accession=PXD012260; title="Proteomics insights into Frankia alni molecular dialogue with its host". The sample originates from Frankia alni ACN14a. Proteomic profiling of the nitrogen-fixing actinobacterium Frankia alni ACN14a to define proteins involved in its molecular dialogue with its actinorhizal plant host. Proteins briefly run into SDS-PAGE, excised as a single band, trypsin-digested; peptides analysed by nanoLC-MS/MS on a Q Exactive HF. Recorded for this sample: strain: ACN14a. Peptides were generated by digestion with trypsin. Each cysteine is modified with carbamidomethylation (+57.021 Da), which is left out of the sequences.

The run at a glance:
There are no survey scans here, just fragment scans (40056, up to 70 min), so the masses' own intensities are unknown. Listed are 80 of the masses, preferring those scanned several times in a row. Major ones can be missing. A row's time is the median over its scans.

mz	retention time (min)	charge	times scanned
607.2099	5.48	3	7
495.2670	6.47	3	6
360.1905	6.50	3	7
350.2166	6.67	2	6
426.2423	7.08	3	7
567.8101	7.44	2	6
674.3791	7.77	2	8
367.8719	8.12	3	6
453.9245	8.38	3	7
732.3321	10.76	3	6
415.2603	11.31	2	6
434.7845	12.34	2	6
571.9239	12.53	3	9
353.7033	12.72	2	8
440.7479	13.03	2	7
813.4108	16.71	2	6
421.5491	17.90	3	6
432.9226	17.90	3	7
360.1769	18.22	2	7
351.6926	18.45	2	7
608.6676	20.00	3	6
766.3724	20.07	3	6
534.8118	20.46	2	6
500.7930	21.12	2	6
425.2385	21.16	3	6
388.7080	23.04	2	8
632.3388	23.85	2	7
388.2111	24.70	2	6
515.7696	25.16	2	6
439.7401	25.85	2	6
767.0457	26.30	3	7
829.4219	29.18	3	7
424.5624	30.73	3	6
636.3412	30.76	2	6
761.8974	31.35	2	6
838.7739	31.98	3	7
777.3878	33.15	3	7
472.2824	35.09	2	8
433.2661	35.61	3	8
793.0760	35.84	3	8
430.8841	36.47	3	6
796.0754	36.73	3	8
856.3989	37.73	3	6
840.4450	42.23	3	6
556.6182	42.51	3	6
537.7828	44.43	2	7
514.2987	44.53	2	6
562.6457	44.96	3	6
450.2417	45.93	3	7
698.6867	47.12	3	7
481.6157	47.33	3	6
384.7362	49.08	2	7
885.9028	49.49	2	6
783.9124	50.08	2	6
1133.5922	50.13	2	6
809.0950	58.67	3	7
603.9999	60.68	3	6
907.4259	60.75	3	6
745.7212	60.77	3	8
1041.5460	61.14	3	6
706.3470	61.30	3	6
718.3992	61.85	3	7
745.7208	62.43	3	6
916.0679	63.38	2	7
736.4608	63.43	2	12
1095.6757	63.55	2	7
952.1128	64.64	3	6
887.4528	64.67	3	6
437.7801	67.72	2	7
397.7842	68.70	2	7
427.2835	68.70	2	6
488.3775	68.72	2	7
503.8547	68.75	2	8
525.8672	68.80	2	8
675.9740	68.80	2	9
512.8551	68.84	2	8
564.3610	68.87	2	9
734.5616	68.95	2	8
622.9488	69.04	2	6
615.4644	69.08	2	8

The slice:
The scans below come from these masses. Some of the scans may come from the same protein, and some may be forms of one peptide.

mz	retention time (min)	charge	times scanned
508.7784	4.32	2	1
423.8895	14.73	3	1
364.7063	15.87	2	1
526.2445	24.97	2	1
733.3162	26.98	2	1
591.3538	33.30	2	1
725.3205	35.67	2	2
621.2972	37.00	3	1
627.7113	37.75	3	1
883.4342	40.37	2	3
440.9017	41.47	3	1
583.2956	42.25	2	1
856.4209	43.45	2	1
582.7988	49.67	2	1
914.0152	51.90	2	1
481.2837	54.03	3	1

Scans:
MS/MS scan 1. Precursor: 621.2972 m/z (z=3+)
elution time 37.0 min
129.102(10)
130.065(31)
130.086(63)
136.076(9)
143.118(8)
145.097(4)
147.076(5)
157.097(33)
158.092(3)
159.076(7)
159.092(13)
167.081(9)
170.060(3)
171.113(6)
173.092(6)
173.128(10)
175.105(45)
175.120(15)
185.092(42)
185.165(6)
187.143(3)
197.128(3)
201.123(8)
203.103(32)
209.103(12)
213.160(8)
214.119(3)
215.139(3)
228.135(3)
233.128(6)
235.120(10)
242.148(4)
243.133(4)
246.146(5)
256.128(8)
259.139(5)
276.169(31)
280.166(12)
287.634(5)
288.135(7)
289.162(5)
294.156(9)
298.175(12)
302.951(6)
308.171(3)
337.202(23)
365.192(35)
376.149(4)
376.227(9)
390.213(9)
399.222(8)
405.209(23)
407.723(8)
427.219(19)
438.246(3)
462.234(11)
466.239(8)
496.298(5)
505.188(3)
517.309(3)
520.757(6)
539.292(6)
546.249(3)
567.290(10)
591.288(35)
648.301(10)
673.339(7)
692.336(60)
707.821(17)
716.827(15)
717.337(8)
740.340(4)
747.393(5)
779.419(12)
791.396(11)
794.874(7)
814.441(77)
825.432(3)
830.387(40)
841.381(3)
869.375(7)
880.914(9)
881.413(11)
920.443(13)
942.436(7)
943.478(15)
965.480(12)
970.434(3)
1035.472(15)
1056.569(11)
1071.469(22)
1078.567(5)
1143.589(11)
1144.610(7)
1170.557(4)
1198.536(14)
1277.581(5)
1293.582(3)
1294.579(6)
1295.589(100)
Leading candidate: TTAGVHPYDEVTWETR
Assignment confidence: 99%
Assigned peaks: 129.102 (int. GV-CO) | 136.076 (Imm-Y) | 145.097 (int. TA-CO) | 157.097 (int. GV) | 158.092 (y1-NH3+) | 159.092 (Imm-W) | 173.092 (int. TA) | 173.128 (int. VT-CO) | 175.105 (a2+) | 175.120 (y1+) | 185.092 (b2-H2O+) | 201.123 (int. VT) | 203.103 (b2+) | 228.135 (int. AGV) | 235.120 (int. HP) | 246.146 (a3+) | 256.128 (b3-H2O+) | 259.139 (y2-NH3+) | 276.169 (y2+) | 287.634 (y4-NH3++) | 288.135 (int. TW) | 294.156 (int. GVH) | 365.192 (int. AGVH) | 376.149 (int. PYD) | 405.209 (y3+) | 539.292 (a6+) | 567.290 (b6+) | 591.288 (y4+) | 648.301 (y10++) | 692.336 (y5+) | 707.821 (y11-H2O++) | 716.827 (y11++) | 791.396 (y6+) | 794.874 (y13++) | 830.387 (y14++) | 880.914 (y15++) | 881.413 (y15++ isotope) | 920.443 (y7+) | 942.436 (b9+) | 1035.472 (y8+) | 1071.469 (b10+) | 1170.557 (b11+) | 1198.536 (y9+) | 1277.581 (y10-H2O+) | 1295.589 (y10+)
Further peaks fit a co-eluting peptide: AHVLDHLLGEPADHLAR/3 at m/z 622.00, with 209.103 (b2+) | 308.171 (b3+) | 496.298 (y4+) | 673.339 (b6+) | 779.419 (y7+) | 965.480 (y9+) | 1078.567 (y10+)

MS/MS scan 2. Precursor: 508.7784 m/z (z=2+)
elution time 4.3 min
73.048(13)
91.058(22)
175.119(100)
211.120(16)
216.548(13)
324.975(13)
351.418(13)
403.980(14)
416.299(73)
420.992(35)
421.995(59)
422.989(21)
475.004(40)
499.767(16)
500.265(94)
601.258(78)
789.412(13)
Leading candidate: AREEDKIR
Assignment confidence: 90%
Assigned peaks: 175.119 (y1+) | 211.120 (b2-NH3+) | 416.299 (y3+) | 499.767 (prec-H2O++) | 500.265 (prec-NH3++) | 601.258 (b5+) | 789.412 (y6+)

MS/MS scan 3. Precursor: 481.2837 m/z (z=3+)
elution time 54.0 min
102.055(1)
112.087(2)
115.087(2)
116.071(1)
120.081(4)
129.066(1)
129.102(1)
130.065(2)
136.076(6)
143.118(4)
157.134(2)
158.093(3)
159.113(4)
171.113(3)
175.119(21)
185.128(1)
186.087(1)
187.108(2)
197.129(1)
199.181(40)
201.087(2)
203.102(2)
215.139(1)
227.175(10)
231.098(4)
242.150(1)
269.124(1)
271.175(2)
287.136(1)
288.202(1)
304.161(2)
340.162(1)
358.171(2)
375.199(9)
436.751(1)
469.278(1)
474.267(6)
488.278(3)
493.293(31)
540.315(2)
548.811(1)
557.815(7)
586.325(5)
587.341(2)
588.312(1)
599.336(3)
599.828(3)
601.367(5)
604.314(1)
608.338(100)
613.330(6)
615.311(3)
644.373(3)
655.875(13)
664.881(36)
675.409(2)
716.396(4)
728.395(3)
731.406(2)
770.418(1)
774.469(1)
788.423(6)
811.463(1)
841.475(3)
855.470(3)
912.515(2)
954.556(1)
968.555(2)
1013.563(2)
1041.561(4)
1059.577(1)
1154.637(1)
Leading candidate: LLTEIRDLLAER
Assignment confidence: 99%
Assigned peaks: 102.055 (Imm-E) | 112.087 (Imm-R-NH3) | 157.134 (int. LA-CO) | 158.093 (y1-NH3+) | 175.119 (y1+) | 185.128 (int. LA) | 197.129 (int. LT-H2O) | 199.181 (a2+) | 201.087 (int. AE) | 203.102 (int. TE-CO) | 215.139 (int. LT) | 227.175 (b2+) | 231.098 (int. TE) | 287.136 (y2-NH3+) | 304.161 (y2+) | 358.171 (y3-NH3+) | 375.199 (y3+) | 436.751 (y7++) | 488.278 (y4+) | 493.293 (y8++) | 548.811 (y9-H2O++) | 557.815 (y9++) | 599.336 (y10-H2O++) | 599.828 (y10-NH3++) | 601.367 (y5+) | 608.338 (y10++) | 655.875 (y11-H2O++) | 664.881 (y11++) | 716.396 (y6+) | 841.475 (b7+) | 855.470 (y7-NH3+) | 954.556 (b8+) | 968.555 (y8-NH3+)
Further peaks fit a co-eluting peptide: AGGIVAALGSGLVAER/3 at m/z 480.94, with 129.066 (b2+) | 186.087 (b3+) | 469.278 (b6+) | 474.267 (y4+) | 540.315 (b7+) | 644.373 (y6+) | 731.406 (y7+) | 788.423 (y8+)

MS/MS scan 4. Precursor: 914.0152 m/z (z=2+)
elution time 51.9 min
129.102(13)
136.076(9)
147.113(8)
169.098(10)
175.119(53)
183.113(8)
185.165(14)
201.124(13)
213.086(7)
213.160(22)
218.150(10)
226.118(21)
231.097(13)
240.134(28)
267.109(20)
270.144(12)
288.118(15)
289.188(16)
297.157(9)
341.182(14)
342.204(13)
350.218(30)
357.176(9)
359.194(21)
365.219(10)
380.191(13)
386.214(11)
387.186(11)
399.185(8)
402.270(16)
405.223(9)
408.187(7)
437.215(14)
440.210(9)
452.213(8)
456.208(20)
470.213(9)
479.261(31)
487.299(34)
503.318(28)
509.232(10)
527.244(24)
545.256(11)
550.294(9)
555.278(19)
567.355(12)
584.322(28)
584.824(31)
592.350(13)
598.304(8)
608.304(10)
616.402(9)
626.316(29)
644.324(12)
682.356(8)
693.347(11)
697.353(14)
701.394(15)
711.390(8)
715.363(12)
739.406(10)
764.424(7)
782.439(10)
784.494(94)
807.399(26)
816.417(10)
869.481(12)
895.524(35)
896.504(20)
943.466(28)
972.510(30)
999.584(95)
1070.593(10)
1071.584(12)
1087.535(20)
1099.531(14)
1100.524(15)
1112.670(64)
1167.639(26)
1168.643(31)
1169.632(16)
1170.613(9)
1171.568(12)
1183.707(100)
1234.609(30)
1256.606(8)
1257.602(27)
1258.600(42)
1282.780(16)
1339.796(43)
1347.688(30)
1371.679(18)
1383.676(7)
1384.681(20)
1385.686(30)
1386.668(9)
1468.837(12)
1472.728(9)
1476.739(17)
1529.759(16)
Leading candidate: ASVTEGVALSQPALTLAAK
Assignment confidence: 99%
Assigned peaks: 129.102 (y1-H2O+) | 147.113 (y1+) | 201.124 (y2-NH3+) | 218.150 (y2+) | 240.134 (b3-H2O+) | 288.118 (int. TEG) | 289.188 (y3+) | 297.157 (int. QPA) | 341.182 (b4-H2O+) | 357.176 (int. EGVA) | 359.194 (b4+) | 387.186 (int. VTEG) | 402.270 (y4+) | 503.318 (y5+) | 527.244 (b6-H2O+) | 545.256 (b6+) | 592.350 (y12++) | 616.402 (y6+) | 626.316 (b7-H2O+) | 644.324 (b7+) | 697.353 (b8-H2O+) | 715.363 (b8+) | 784.494 (y8+) | 895.524 (y9-NH3+) | 999.584 (y10+) | 1112.670 (y11+) | 1183.707 (y12+) | 1282.780 (y13+) | 1339.796 (y14+) | 1468.837 (y15+)

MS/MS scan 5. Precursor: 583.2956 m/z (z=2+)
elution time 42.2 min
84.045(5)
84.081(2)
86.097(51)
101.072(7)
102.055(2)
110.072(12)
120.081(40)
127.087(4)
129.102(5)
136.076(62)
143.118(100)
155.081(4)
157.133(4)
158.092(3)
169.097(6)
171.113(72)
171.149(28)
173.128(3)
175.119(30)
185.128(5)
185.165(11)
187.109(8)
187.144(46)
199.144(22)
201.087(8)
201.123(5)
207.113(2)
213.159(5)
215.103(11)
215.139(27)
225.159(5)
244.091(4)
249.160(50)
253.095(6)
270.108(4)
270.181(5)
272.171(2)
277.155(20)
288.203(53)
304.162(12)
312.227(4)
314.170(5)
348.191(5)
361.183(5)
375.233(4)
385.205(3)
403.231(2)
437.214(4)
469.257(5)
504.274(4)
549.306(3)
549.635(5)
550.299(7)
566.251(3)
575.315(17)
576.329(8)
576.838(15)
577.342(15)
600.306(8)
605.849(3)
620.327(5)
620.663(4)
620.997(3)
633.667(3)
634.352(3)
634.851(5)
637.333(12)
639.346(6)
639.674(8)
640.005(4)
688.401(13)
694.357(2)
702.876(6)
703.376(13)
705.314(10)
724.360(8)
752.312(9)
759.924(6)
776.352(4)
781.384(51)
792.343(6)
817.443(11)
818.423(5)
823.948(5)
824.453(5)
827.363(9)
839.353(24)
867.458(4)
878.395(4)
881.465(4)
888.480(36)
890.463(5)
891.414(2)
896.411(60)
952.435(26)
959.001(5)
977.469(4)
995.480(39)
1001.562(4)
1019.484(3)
Leading candidate: AVVDGSSFDLR
Assignment confidence: 99%
Assigned peaks: 86.097 (Imm-L/I) | 120.081 (Imm-F) | 143.118 (a2+) | 158.092 (y1-NH3+) | 171.113 (b2+) | 171.149 (int. VV-CO) | 175.119 (y1+) | 187.109 (int. VD-CO) | 199.144 (int. VV) | 215.103 (int. VD) | 270.181 (b3+) | 288.203 (y2+) | 314.170 (int. VVD) | 385.205 (b4+) | 403.231 (y3+) | 550.299 (y4+) | 637.333 (y5+) | 724.360 (y6+) | 781.384 (y7+) | 878.395 (b9+) | 896.411 (y8+) | 977.469 (y9-H2O+) | 995.480 (y9+)

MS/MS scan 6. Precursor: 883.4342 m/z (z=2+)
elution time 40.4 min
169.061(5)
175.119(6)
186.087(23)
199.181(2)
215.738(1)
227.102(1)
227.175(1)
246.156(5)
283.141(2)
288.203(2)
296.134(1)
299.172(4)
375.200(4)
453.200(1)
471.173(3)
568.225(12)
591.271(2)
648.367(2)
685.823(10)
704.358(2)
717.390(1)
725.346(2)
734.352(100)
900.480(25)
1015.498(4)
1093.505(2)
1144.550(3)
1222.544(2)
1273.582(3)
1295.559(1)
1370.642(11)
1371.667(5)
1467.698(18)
Leading candidate: GQIPPEEDPVLTDEAR
Assignment confidence: 99%
Assigned peaks: 169.061 (b2-NH3+) | 175.119 (y1+) | 186.087 (b2+) | 227.102 (int. PE) | 246.156 (y2+) | 299.172 (b3+) | 375.200 (y3+) | 453.200 (int. PPEE) | 471.173 (int. PEED) | 568.225 (int. PPEED) | 591.271 (y5+) | 685.823 (y12++) | 704.358 (y6+) | 725.346 (y13-H2O++) | 734.352 (y13++) | 900.480 (y8+) | 1015.498 (y9+) | 1144.550 (y10+) | 1273.582 (y11+) | 1370.642 (y12+) | 1467.698 (y13+)

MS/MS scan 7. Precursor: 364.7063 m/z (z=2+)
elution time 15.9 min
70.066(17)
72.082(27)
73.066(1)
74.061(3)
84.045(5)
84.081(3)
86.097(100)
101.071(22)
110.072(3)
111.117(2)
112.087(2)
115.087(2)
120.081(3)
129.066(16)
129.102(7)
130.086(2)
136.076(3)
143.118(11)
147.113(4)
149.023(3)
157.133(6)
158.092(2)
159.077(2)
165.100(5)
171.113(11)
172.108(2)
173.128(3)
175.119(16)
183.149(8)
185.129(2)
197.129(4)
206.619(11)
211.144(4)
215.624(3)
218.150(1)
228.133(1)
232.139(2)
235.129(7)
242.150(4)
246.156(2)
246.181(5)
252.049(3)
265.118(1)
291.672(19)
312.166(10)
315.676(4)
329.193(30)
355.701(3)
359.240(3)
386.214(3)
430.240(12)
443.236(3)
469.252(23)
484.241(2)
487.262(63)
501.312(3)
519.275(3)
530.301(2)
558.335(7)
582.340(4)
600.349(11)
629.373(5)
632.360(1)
Leading candidate: GALGTPGR
Assignment confidence: 99%
Assigned peaks: 70.066 (Imm-P) | 74.061 (Imm-T) | 86.097 (Imm-L/I) | 101.071 (a2+) | 112.087 (Imm-R-NH3) | 129.066 (b2+) | 143.118 (int. LG-CO) | 157.133 (int. AL-CO) | 158.092 (y1-NH3+) | 159.077 (int. GT) | 171.113 (int. LG) | 175.119 (y1+) | 185.129 (int. AL) | 206.619 (y4-H2O++) | 215.624 (y4++) | 232.139 (y2+) | 235.129 (y5-H2O++) | 242.150 (b3+) | 291.672 (y6-H2O++) | 312.166 (y3-NH3+) | 329.193 (y3+) | 355.701 (prec-H2O++) | 430.240 (y4+) | 469.252 (y5-H2O+) | 487.262 (y5+) | 582.340 (y6-H2O+) | 600.349 (y6+)

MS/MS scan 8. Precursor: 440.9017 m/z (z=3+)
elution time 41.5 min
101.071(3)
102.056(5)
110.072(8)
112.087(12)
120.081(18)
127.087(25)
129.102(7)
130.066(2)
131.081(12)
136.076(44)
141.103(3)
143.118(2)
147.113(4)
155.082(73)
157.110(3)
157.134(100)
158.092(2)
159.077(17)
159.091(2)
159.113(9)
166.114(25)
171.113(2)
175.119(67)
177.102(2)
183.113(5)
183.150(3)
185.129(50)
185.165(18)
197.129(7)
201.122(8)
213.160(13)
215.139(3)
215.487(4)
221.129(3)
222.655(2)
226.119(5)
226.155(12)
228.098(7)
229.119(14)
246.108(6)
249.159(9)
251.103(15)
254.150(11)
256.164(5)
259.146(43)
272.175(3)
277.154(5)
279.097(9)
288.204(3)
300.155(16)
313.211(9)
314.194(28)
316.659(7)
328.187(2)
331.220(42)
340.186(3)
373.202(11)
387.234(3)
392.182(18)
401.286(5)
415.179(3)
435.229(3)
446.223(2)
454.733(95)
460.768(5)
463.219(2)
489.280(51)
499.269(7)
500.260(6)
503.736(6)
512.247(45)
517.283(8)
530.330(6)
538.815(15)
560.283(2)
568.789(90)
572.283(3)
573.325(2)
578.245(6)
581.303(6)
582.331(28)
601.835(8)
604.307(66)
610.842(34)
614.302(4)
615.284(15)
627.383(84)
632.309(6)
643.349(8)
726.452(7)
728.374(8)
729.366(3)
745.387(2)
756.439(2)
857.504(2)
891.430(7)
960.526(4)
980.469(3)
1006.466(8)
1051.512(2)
Leading candidate: LALDYLDADRR
Assignment confidence: 99%
Assigned peaks: 112.087 (Imm-R-NH3) | 136.076 (Imm-Y) | 157.110 (y1-H2O+) | 157.134 (a2+) | 158.092 (y1-NH3+) | 166.114 (y2++) | 175.119 (y1+) | 185.129 (b2+) | 201.122 (int. LD-CO) | 229.119 (int. LD) | 249.159 (int. YL-CO) | 251.103 (int. DY-CO) | 259.146 (y4++) | 277.154 (int. YL) | 279.097 (int. DY) | 300.155 (int. ALD) | 313.211 (y2-H2O+) | 314.194 (y2-NH3+) | 316.659 (y5++) | 331.220 (y2+) | 373.202 (y6++) | 392.182 (int. LDY) | 415.179 (int. LDAD) | 435.229 (prec-NH3+++) | 446.223 (y7-NH3++) | 454.733 (y7++) | 463.219 (int. ALDY) | 499.269 (y4-H2O+) | 500.260 (y4-NH3+) | 503.736 (y8-NH3++) | 512.247 (y8++) | 517.283 (y4+) | 568.789 (y9++) | 604.307 (y10++) | 614.302 (y5-H2O+) | 615.284 (y5-NH3+) | 632.309 (y5+) | 728.374 (y6-NH3+) | 891.430 (y7-NH3+) | 1006.466 (y8-NH3+)

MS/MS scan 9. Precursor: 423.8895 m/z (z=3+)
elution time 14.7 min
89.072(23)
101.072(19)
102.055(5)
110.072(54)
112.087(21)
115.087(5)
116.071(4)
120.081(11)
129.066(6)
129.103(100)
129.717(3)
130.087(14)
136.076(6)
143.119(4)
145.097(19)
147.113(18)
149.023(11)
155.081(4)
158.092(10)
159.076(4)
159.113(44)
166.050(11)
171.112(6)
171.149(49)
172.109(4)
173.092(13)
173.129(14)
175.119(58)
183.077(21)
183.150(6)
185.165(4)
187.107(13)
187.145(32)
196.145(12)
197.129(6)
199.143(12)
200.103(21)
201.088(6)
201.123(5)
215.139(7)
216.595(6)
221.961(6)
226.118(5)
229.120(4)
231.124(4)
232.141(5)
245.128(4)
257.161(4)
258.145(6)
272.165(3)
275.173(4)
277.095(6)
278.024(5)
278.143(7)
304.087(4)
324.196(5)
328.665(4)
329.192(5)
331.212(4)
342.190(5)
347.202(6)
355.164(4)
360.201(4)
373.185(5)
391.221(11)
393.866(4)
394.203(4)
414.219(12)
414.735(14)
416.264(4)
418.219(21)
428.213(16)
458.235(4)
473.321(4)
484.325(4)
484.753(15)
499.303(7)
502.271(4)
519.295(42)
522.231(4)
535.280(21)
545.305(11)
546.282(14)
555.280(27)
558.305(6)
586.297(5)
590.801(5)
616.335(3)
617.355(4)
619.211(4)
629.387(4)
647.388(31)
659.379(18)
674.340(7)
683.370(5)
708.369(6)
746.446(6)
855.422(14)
Leading candidate: AQTLGDKHGWR as its M+1 isotope
Assignment confidence: 99%
Assigned peaks: 101.072 (Imm-Q) | 110.072 (Imm-H) | 112.087 (Imm-R-NH3) | 158.092 (y1-NH3+) | 172.109 (a2+) | 175.119 (y1+) | 183.077 (b2-NH3+) | 200.103 (b2+) | 278.143 (y4++) | 342.190 (y5++) | 418.219 (y3+) | 428.213 (y7++) | 484.753 (y8++) | 535.280 (y9++) | 555.280 (y4+) | 590.801 (y10-NH3++) | 683.370 (y5+) | 855.422 (y7+)

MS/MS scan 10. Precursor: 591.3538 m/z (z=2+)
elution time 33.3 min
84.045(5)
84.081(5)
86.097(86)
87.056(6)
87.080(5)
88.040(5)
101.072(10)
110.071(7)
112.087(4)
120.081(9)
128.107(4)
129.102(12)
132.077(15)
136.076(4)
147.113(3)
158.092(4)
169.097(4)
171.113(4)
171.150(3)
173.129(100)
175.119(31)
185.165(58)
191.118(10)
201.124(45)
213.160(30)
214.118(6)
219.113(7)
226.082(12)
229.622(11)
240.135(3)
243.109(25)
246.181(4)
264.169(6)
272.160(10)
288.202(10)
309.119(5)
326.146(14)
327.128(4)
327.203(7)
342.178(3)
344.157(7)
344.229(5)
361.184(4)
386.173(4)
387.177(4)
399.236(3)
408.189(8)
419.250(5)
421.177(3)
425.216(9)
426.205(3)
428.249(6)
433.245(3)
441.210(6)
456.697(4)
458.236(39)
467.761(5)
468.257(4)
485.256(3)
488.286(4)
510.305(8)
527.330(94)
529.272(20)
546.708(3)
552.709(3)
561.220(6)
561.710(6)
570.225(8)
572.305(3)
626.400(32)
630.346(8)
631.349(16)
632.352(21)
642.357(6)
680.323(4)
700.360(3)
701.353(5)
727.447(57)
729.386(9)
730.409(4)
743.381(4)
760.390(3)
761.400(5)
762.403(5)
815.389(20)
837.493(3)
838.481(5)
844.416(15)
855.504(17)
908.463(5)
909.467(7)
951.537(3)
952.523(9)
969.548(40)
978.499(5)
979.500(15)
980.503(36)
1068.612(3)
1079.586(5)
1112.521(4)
Leading candidate: IVNQTVPAALR
Assignment confidence: 99%
Assigned peaks: 84.045 (Imm-Q-NH3) | 86.097 (Imm-L/I) | 87.056 (Imm-N) | 101.072 (Imm-Q) | 112.087 (Imm-R-NH3) | 158.092 (y1-NH3+) | 169.097 (int. PA) | 173.129 (int. TV-CO) | 175.119 (y1+) | 185.165 (a2+) | 201.124 (int. TV) | 213.160 (b2+) | 214.118 (int. VN) | 240.135 (int. PAA) | 243.109 (int. NQ) | 264.169 (y5++) | 288.202 (y2+) | 326.146 (int. NQT-H2O) | 327.203 (b3+) | 342.178 (int. VNQ) | 344.157 (int. NQT) | 419.250 (y8-H2O++) | 510.305 (y5-NH3+) | 527.330 (y5+) | 626.400 (y6+) | 727.447 (y7+) | 837.493 (y8-H2O+) | 838.481 (y8-NH3+) | 855.504 (y8+) | 951.537 (y9-H2O+) | 952.523 (y9-NH3+) | 969.548 (y9+) | 1068.612 (y10+)
Further peaks fit a co-eluting peptide: KALDGSQDIDSLAPGER/3 at m/z 591.30, with 361.184 (y3+) | 428.249 (b4+) | 458.236 (y4+) | 529.272 (y5+) | 572.305 (b6+) | 642.357 (y6+) | 700.360 (b7+) | 729.386 (y7+) | 815.389 (b8+) | 844.416 (y8+)

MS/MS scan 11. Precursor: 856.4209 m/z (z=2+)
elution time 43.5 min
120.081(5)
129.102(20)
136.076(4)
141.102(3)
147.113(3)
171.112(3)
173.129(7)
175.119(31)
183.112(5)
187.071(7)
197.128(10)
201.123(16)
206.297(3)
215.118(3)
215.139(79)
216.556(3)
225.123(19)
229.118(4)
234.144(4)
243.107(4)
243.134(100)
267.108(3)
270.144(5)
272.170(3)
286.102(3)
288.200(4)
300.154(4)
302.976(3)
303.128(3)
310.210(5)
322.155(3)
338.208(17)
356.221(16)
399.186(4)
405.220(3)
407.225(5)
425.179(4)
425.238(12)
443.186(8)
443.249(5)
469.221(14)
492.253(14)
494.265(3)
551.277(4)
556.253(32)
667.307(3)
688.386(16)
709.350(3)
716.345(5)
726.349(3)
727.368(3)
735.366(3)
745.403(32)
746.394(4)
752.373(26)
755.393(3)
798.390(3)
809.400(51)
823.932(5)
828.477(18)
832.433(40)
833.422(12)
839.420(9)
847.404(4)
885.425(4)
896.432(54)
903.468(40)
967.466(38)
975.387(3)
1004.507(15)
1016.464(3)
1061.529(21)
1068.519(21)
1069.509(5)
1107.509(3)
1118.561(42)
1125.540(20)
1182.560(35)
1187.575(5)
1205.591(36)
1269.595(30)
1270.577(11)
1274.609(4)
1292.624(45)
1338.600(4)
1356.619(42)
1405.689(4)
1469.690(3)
Leading candidate: ELLSSGGTASGPVSFM[+15.9949]R
Assignment confidence: 99%
Assigned peaks: 120.081 (Imm-F) | 173.129 (int. LS-CO) | 175.119 (y1+) | 183.112 (int. LS-H2O) | 197.128 (int. PV) | 201.123 (int. LS) | 215.139 (a2+) | 225.123 (b2-H2O+) | 243.134 (b2+) | 303.128 (int. SGGT) | 322.155 (y2+) | 338.208 (b3-H2O+) | 356.221 (b3+) | 425.238 (b4-H2O+) | 443.249 (b4+) | 469.221 (y3+) | 492.253 (y4-CH4SO+) | 556.253 (y4+) | 726.349 (y15-H2O++) | 727.368 (b8-H2O+) | 735.366 (y15++) | 745.403 (y7-CH4SO+) | 752.373 (y6+) | 798.390 (b9-H2O+) | 809.400 (y7+) | 832.433 (y8-CH4SO+) | 847.404 (prec-H2O++) | 885.425 (b10-H2O+) | 896.432 (y8+) | 903.468 (y9-CH4SO+) | 967.466 (y9+) | 1068.519 (y10+) | 1107.509 (y11-H2O+) | 1118.561 (y12-CH4SO+) | 1125.540 (y11+) | 1182.560 (y12+) | 1205.591 (y13-CH4SO+) | 1269.595 (y13+) | 1292.624 (y14-CH4SO+) | 1338.600 (y14-H2O+) | 1356.619 (y14+) | 1469.690 (y15+)

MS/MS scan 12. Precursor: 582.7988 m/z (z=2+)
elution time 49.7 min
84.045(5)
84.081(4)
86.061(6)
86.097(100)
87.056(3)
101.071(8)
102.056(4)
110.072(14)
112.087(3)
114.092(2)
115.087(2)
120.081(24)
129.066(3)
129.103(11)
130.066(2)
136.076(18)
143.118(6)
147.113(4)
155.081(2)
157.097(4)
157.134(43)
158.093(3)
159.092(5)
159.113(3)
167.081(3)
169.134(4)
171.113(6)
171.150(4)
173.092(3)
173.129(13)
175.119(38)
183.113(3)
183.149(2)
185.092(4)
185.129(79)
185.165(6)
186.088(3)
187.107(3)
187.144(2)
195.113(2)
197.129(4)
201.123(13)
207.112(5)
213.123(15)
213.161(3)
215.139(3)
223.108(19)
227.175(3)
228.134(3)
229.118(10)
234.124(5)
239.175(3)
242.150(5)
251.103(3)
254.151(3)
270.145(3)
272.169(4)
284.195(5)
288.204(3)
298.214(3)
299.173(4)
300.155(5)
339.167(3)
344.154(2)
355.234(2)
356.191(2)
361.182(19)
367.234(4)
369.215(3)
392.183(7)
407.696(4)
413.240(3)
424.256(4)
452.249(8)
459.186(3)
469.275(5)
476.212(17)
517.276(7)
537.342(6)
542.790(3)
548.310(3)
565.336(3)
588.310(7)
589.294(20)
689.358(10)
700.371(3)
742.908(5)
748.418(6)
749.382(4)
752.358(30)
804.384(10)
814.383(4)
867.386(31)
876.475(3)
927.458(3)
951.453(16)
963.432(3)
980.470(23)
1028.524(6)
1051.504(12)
Against scan 8, the neutral mass is about 156.10 Da lighter. The peaks in common include that scan's b2+ and y1+. Shifted by that mass: scan 8's y4+ to 361.182 (y3+ here), y5+ to 476.212 (y4+ here).
Leading candidate: LALDYLDADR
Assignment confidence: 99%
Assigned peaks: 86.097 (Imm-L/I) | 112.087 (Imm-R-NH3) | 136.076 (Imm-Y) | 157.134 (a2+) | 158.093 (y1-NH3+) | 175.119 (y1+) | 185.129 (b2+) | 201.123 (int. LD-CO) | 229.118 (int. LD) | 298.214 (b3+) | 300.155 (int. ALD) | 344.154 (y3-NH3+) | 361.182 (y3+) | 392.183 (int. LDY) | 413.240 (b4+) | 459.186 (y4-NH3+) | 476.212 (y4+) | 589.294 (y5+) | 752.358 (y6+) | 867.386 (y7+) | 980.470 (y8+) | 1051.504 (y9+)

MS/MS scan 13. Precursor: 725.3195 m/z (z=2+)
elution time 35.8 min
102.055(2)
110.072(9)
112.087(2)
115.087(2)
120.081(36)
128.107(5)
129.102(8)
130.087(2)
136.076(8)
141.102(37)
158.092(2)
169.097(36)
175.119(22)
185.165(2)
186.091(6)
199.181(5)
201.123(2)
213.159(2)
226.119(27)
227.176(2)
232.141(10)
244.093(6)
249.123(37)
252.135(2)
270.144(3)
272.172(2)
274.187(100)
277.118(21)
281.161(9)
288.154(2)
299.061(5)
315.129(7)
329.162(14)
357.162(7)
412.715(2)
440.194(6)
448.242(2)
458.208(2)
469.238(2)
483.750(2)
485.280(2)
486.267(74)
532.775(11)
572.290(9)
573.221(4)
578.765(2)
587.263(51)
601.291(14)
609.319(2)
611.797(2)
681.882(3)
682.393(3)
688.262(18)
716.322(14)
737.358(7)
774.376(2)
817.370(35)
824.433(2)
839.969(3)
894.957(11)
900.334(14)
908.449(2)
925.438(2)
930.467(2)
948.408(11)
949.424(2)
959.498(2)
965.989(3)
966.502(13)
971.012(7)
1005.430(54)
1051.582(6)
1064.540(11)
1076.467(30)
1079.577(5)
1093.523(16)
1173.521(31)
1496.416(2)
Leading candidate: FEPAGMTDDPDVR
Assignment confidence: 99%
Assigned peaks: 102.055 (Imm-E) | 112.087 (Imm-R-NH3) | 120.081 (Imm-F) | 141.102 (int. PA-CO) | 158.092 (y1-NH3+) | 169.097 (int. PA) | 175.119 (y1+) | 226.119 (int. PAG) | 249.123 (a2+) | 274.187 (y2+) | 277.118 (b2+) | 357.162 (int. PAGM) | 458.208 (int. PAGMT) | 469.238 (y4-NH3+) | 486.267 (y4+) | 587.263 (y11++) | 601.291 (y5+) | 716.322 (y6+) | 817.370 (y7+) | 948.408 (y8+) | 1005.430 (y9+) | 1076.467 (y10+) | 1173.521 (y11+)

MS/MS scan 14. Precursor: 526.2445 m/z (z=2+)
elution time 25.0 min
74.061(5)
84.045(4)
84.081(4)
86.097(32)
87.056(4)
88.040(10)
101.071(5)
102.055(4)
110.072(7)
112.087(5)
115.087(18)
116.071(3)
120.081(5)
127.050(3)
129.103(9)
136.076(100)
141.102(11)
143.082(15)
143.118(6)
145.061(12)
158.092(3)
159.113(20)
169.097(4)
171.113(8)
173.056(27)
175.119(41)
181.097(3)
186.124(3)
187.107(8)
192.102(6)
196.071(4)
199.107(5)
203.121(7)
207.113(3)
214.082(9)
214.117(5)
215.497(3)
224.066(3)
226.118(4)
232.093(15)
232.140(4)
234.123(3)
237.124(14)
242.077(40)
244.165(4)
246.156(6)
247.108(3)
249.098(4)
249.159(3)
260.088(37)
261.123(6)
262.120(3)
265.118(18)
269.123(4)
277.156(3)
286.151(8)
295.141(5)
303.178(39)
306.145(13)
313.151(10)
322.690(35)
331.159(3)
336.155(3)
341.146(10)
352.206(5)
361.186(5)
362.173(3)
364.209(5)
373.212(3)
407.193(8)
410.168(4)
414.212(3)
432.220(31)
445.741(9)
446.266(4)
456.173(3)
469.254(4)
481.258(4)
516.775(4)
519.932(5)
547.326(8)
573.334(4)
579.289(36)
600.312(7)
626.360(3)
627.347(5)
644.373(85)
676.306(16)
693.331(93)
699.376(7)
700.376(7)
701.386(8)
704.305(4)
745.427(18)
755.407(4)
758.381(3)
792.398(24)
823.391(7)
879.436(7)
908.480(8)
Leading candidate: DGSVNFEQR
Assignment confidence: 99%
Assigned peaks: 84.045 (Imm-E-H2O) | 87.056 (Imm-N) | 88.040 (a1+) | 101.071 (Imm-Q) | 102.055 (Imm-E) | 112.087 (Imm-R-NH3) | 120.081 (Imm-F) | 145.061 (a2+) | 158.092 (y1-NH3+) | 173.056 (b2+) | 175.119 (y1+) | 232.093 (a3+) | 242.077 (b3-H2O+) | 260.088 (b3+) | 286.151 (y2-NH3+) | 303.178 (y2+) | 341.146 (b4-H2O+) | 361.186 (int. VNF) | 414.212 (y3-H2O+) | 432.220 (y3+) | 456.173 (b5-NH3+) | 579.289 (y4+) | 676.306 (y5-NH3+) | 693.331 (y5+) | 792.398 (y6+) | 879.436 (y7+)

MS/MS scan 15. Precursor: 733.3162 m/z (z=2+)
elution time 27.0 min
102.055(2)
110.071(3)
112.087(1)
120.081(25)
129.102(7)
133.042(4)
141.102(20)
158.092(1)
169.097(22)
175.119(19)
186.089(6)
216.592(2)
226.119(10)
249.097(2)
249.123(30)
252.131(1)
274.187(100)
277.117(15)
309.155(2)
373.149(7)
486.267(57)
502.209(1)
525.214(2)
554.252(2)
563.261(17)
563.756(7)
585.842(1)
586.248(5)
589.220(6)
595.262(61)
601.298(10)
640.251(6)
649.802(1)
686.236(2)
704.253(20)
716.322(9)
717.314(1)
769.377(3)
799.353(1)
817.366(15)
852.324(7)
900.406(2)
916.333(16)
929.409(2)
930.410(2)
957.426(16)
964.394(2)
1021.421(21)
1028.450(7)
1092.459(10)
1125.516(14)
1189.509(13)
Against scan 13, the neutral mass is about 15.99 Da heavier. The peaks in common include scan 13's b2+, y1+, y2+, y4+, y5+, y6+ and y7+. Moved by the same mass, divided by the ion's charge: scan 13's y8+ to 964.394, y9+ to 1021.421, y10+ to 1092.459, y11+ to 1189.509, y11++ to 595.262.
Leading candidate: FEPAGM[+15.9949]TDDPDVR
Assignment confidence: 99%
Assigned peaks: 102.055 (Imm-E) | 112.087 (Imm-R-NH3) | 120.081 (Imm-F) | 141.102 (int. PA-CO) | 158.092 (y1-NH3+) | 169.097 (int. PA) | 175.119 (y1+) | 226.119 (int. PAG) | 249.123 (a2+) | 274.187 (y2+) | 277.117 (b2+) | 486.267 (y4+) | 502.209 (y9-H2O++) | 563.261 (y11-CH4SO++) | 586.248 (y11-H2O++) | 595.262 (y11++) | 601.298 (y5+) | 716.322 (y6+) | 799.353 (y7-H2O+) | 817.366 (y7+) | 900.406 (y8-CH4SO+) | 957.426 (y9-CH4SO+) | 964.394 (y8+) | 1021.421 (y9+) | 1092.459 (y10+) | 1125.516 (y11-CH4SO+) | 1189.509 (y11+)

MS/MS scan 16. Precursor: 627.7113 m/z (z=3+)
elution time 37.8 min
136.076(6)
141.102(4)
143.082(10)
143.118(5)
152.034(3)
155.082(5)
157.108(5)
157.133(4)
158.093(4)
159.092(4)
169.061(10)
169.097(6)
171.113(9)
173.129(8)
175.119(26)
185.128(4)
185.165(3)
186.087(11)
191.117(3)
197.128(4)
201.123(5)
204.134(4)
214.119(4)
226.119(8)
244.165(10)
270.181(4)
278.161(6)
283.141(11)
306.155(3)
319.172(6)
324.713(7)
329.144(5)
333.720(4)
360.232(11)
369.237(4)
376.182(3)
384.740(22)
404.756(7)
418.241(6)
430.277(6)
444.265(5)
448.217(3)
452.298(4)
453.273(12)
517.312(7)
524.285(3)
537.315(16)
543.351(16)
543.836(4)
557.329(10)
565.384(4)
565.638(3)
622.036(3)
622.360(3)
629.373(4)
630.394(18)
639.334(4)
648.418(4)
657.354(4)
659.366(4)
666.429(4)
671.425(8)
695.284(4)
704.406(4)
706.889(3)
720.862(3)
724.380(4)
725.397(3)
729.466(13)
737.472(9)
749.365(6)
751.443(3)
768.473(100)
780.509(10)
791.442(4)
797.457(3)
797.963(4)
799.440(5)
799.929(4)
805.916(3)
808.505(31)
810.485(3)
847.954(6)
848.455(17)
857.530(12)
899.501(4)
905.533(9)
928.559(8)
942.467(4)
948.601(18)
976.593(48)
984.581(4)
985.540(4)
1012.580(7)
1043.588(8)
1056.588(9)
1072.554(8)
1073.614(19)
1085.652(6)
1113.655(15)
Leading candidate: RVPVLTAAPAHPQLAALR
Assignment confidence: 99%
Assigned peaks: 141.102 (int. AP-CO) | 143.082 (int. AA) | 157.108 (y1-H2O+) | 157.133 (int. LA-CO) | 158.093 (y1-NH3+) | 169.097 (int. AP) | 175.119 (y1+) | 185.128 (int. LA) | 197.128 (int. VP) | 226.119 (int. PQ) | 306.155 (int. PAH) | 324.713 (b6-H2O++) | 333.720 (b6++) | 360.232 (b7-H2O++) | 369.237 (b7++) | 384.740 (y7++) | 404.756 (b8++) | 430.277 (y4+) | 452.298 (b4+) | 537.315 (y10++) | 557.329 (b11++) | 565.384 (b5+) | 622.036 (prec-NH3+++) | 648.418 (b6-H2O+) | 666.429 (b6+) | 671.425 (y6+) | 737.472 (b7+) | 751.443 (y7-NH3+) | 768.473 (y7+) | 780.509 (a8+) | 797.457 (b16++) | 797.963 (b16++ isotope) | 808.505 (b8+) | 905.533 (y8+) | 948.601 (a10+) | 976.593 (b10+) | 1056.588 (y10-NH3+) | 1073.614 (y10+) | 1085.652 (a11+) | 1113.655 (b11+)
Further peaks fit a co-eluting peptide: GQPGQVAAVSHGSPATLFR/3 at m/z 627.33, with 186.087 (b2+) | 283.141 (b3+) | 704.406 (y6+) | 791.442 (y7+) | 1072.554 (y10+)

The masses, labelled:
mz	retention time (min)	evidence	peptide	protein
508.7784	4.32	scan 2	AREEDKIR	nrdJ
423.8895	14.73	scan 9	AQTLGDKHGWR as its M+1 isotope	nrdJ
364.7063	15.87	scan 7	GALGTPGR	nrdJ
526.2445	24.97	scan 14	DGSVNFEQR	nrdJ
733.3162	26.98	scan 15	FEPAGM[+15.9949]TDDPDVR	nrdJ
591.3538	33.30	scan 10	IVNQTVPAALR	nrdJ
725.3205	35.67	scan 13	FEPAGMTDDPDVR	nrdJ
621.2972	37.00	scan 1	TTAGVHPYDEVTWETR	nrdJ
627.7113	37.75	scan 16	RVPVLTAAPAHPQLAALR	Transcriptional regulator (Partial match) (Q0RCG6)
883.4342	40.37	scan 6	GQIPPEEDPVLTDEAR	mscL
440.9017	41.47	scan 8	LALDYLDADRR	nrdJ
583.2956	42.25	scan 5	AVVDGSSFDLR	nrdJ
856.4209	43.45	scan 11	ELLSSGGTASGPVSFM[+15.9949]R	nrdJ
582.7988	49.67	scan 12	LALDYLDADR	nrdJ
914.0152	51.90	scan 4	ASVTEGVALSQPALTLAAK	Transcriptional regulator (Partial match) (Q0RCG6)
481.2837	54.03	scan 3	LLTEIRDLLAER	mscL

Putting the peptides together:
- Scans 1, 2, 5, 7, 8, 9, 10, 11, 12, 13, 14 and 15: 11 peptides of Vitamin B12-dependent ribonucleotide reductase (nrdJ, Q0RDY5). These scans cover residues 26-41, 50-58, 81-88, 197-213, 252-259, 296-306, 527-537, 581-591, 828-840 and 853-863 of its 1012 residues.
- Scans 3 and 6: 2 peptides of Large-conductance mechanosensitive channel (mscL, Q0RUG3). These scans cover residues 100-127 of its 131 residues.
- Scans 4 and 16: 2 peptides of Transcriptional regulator (Partial match) (FRAAL6235, Q0RCG6). These scans cover residues 33-50 and 259-277 of its 454 residues.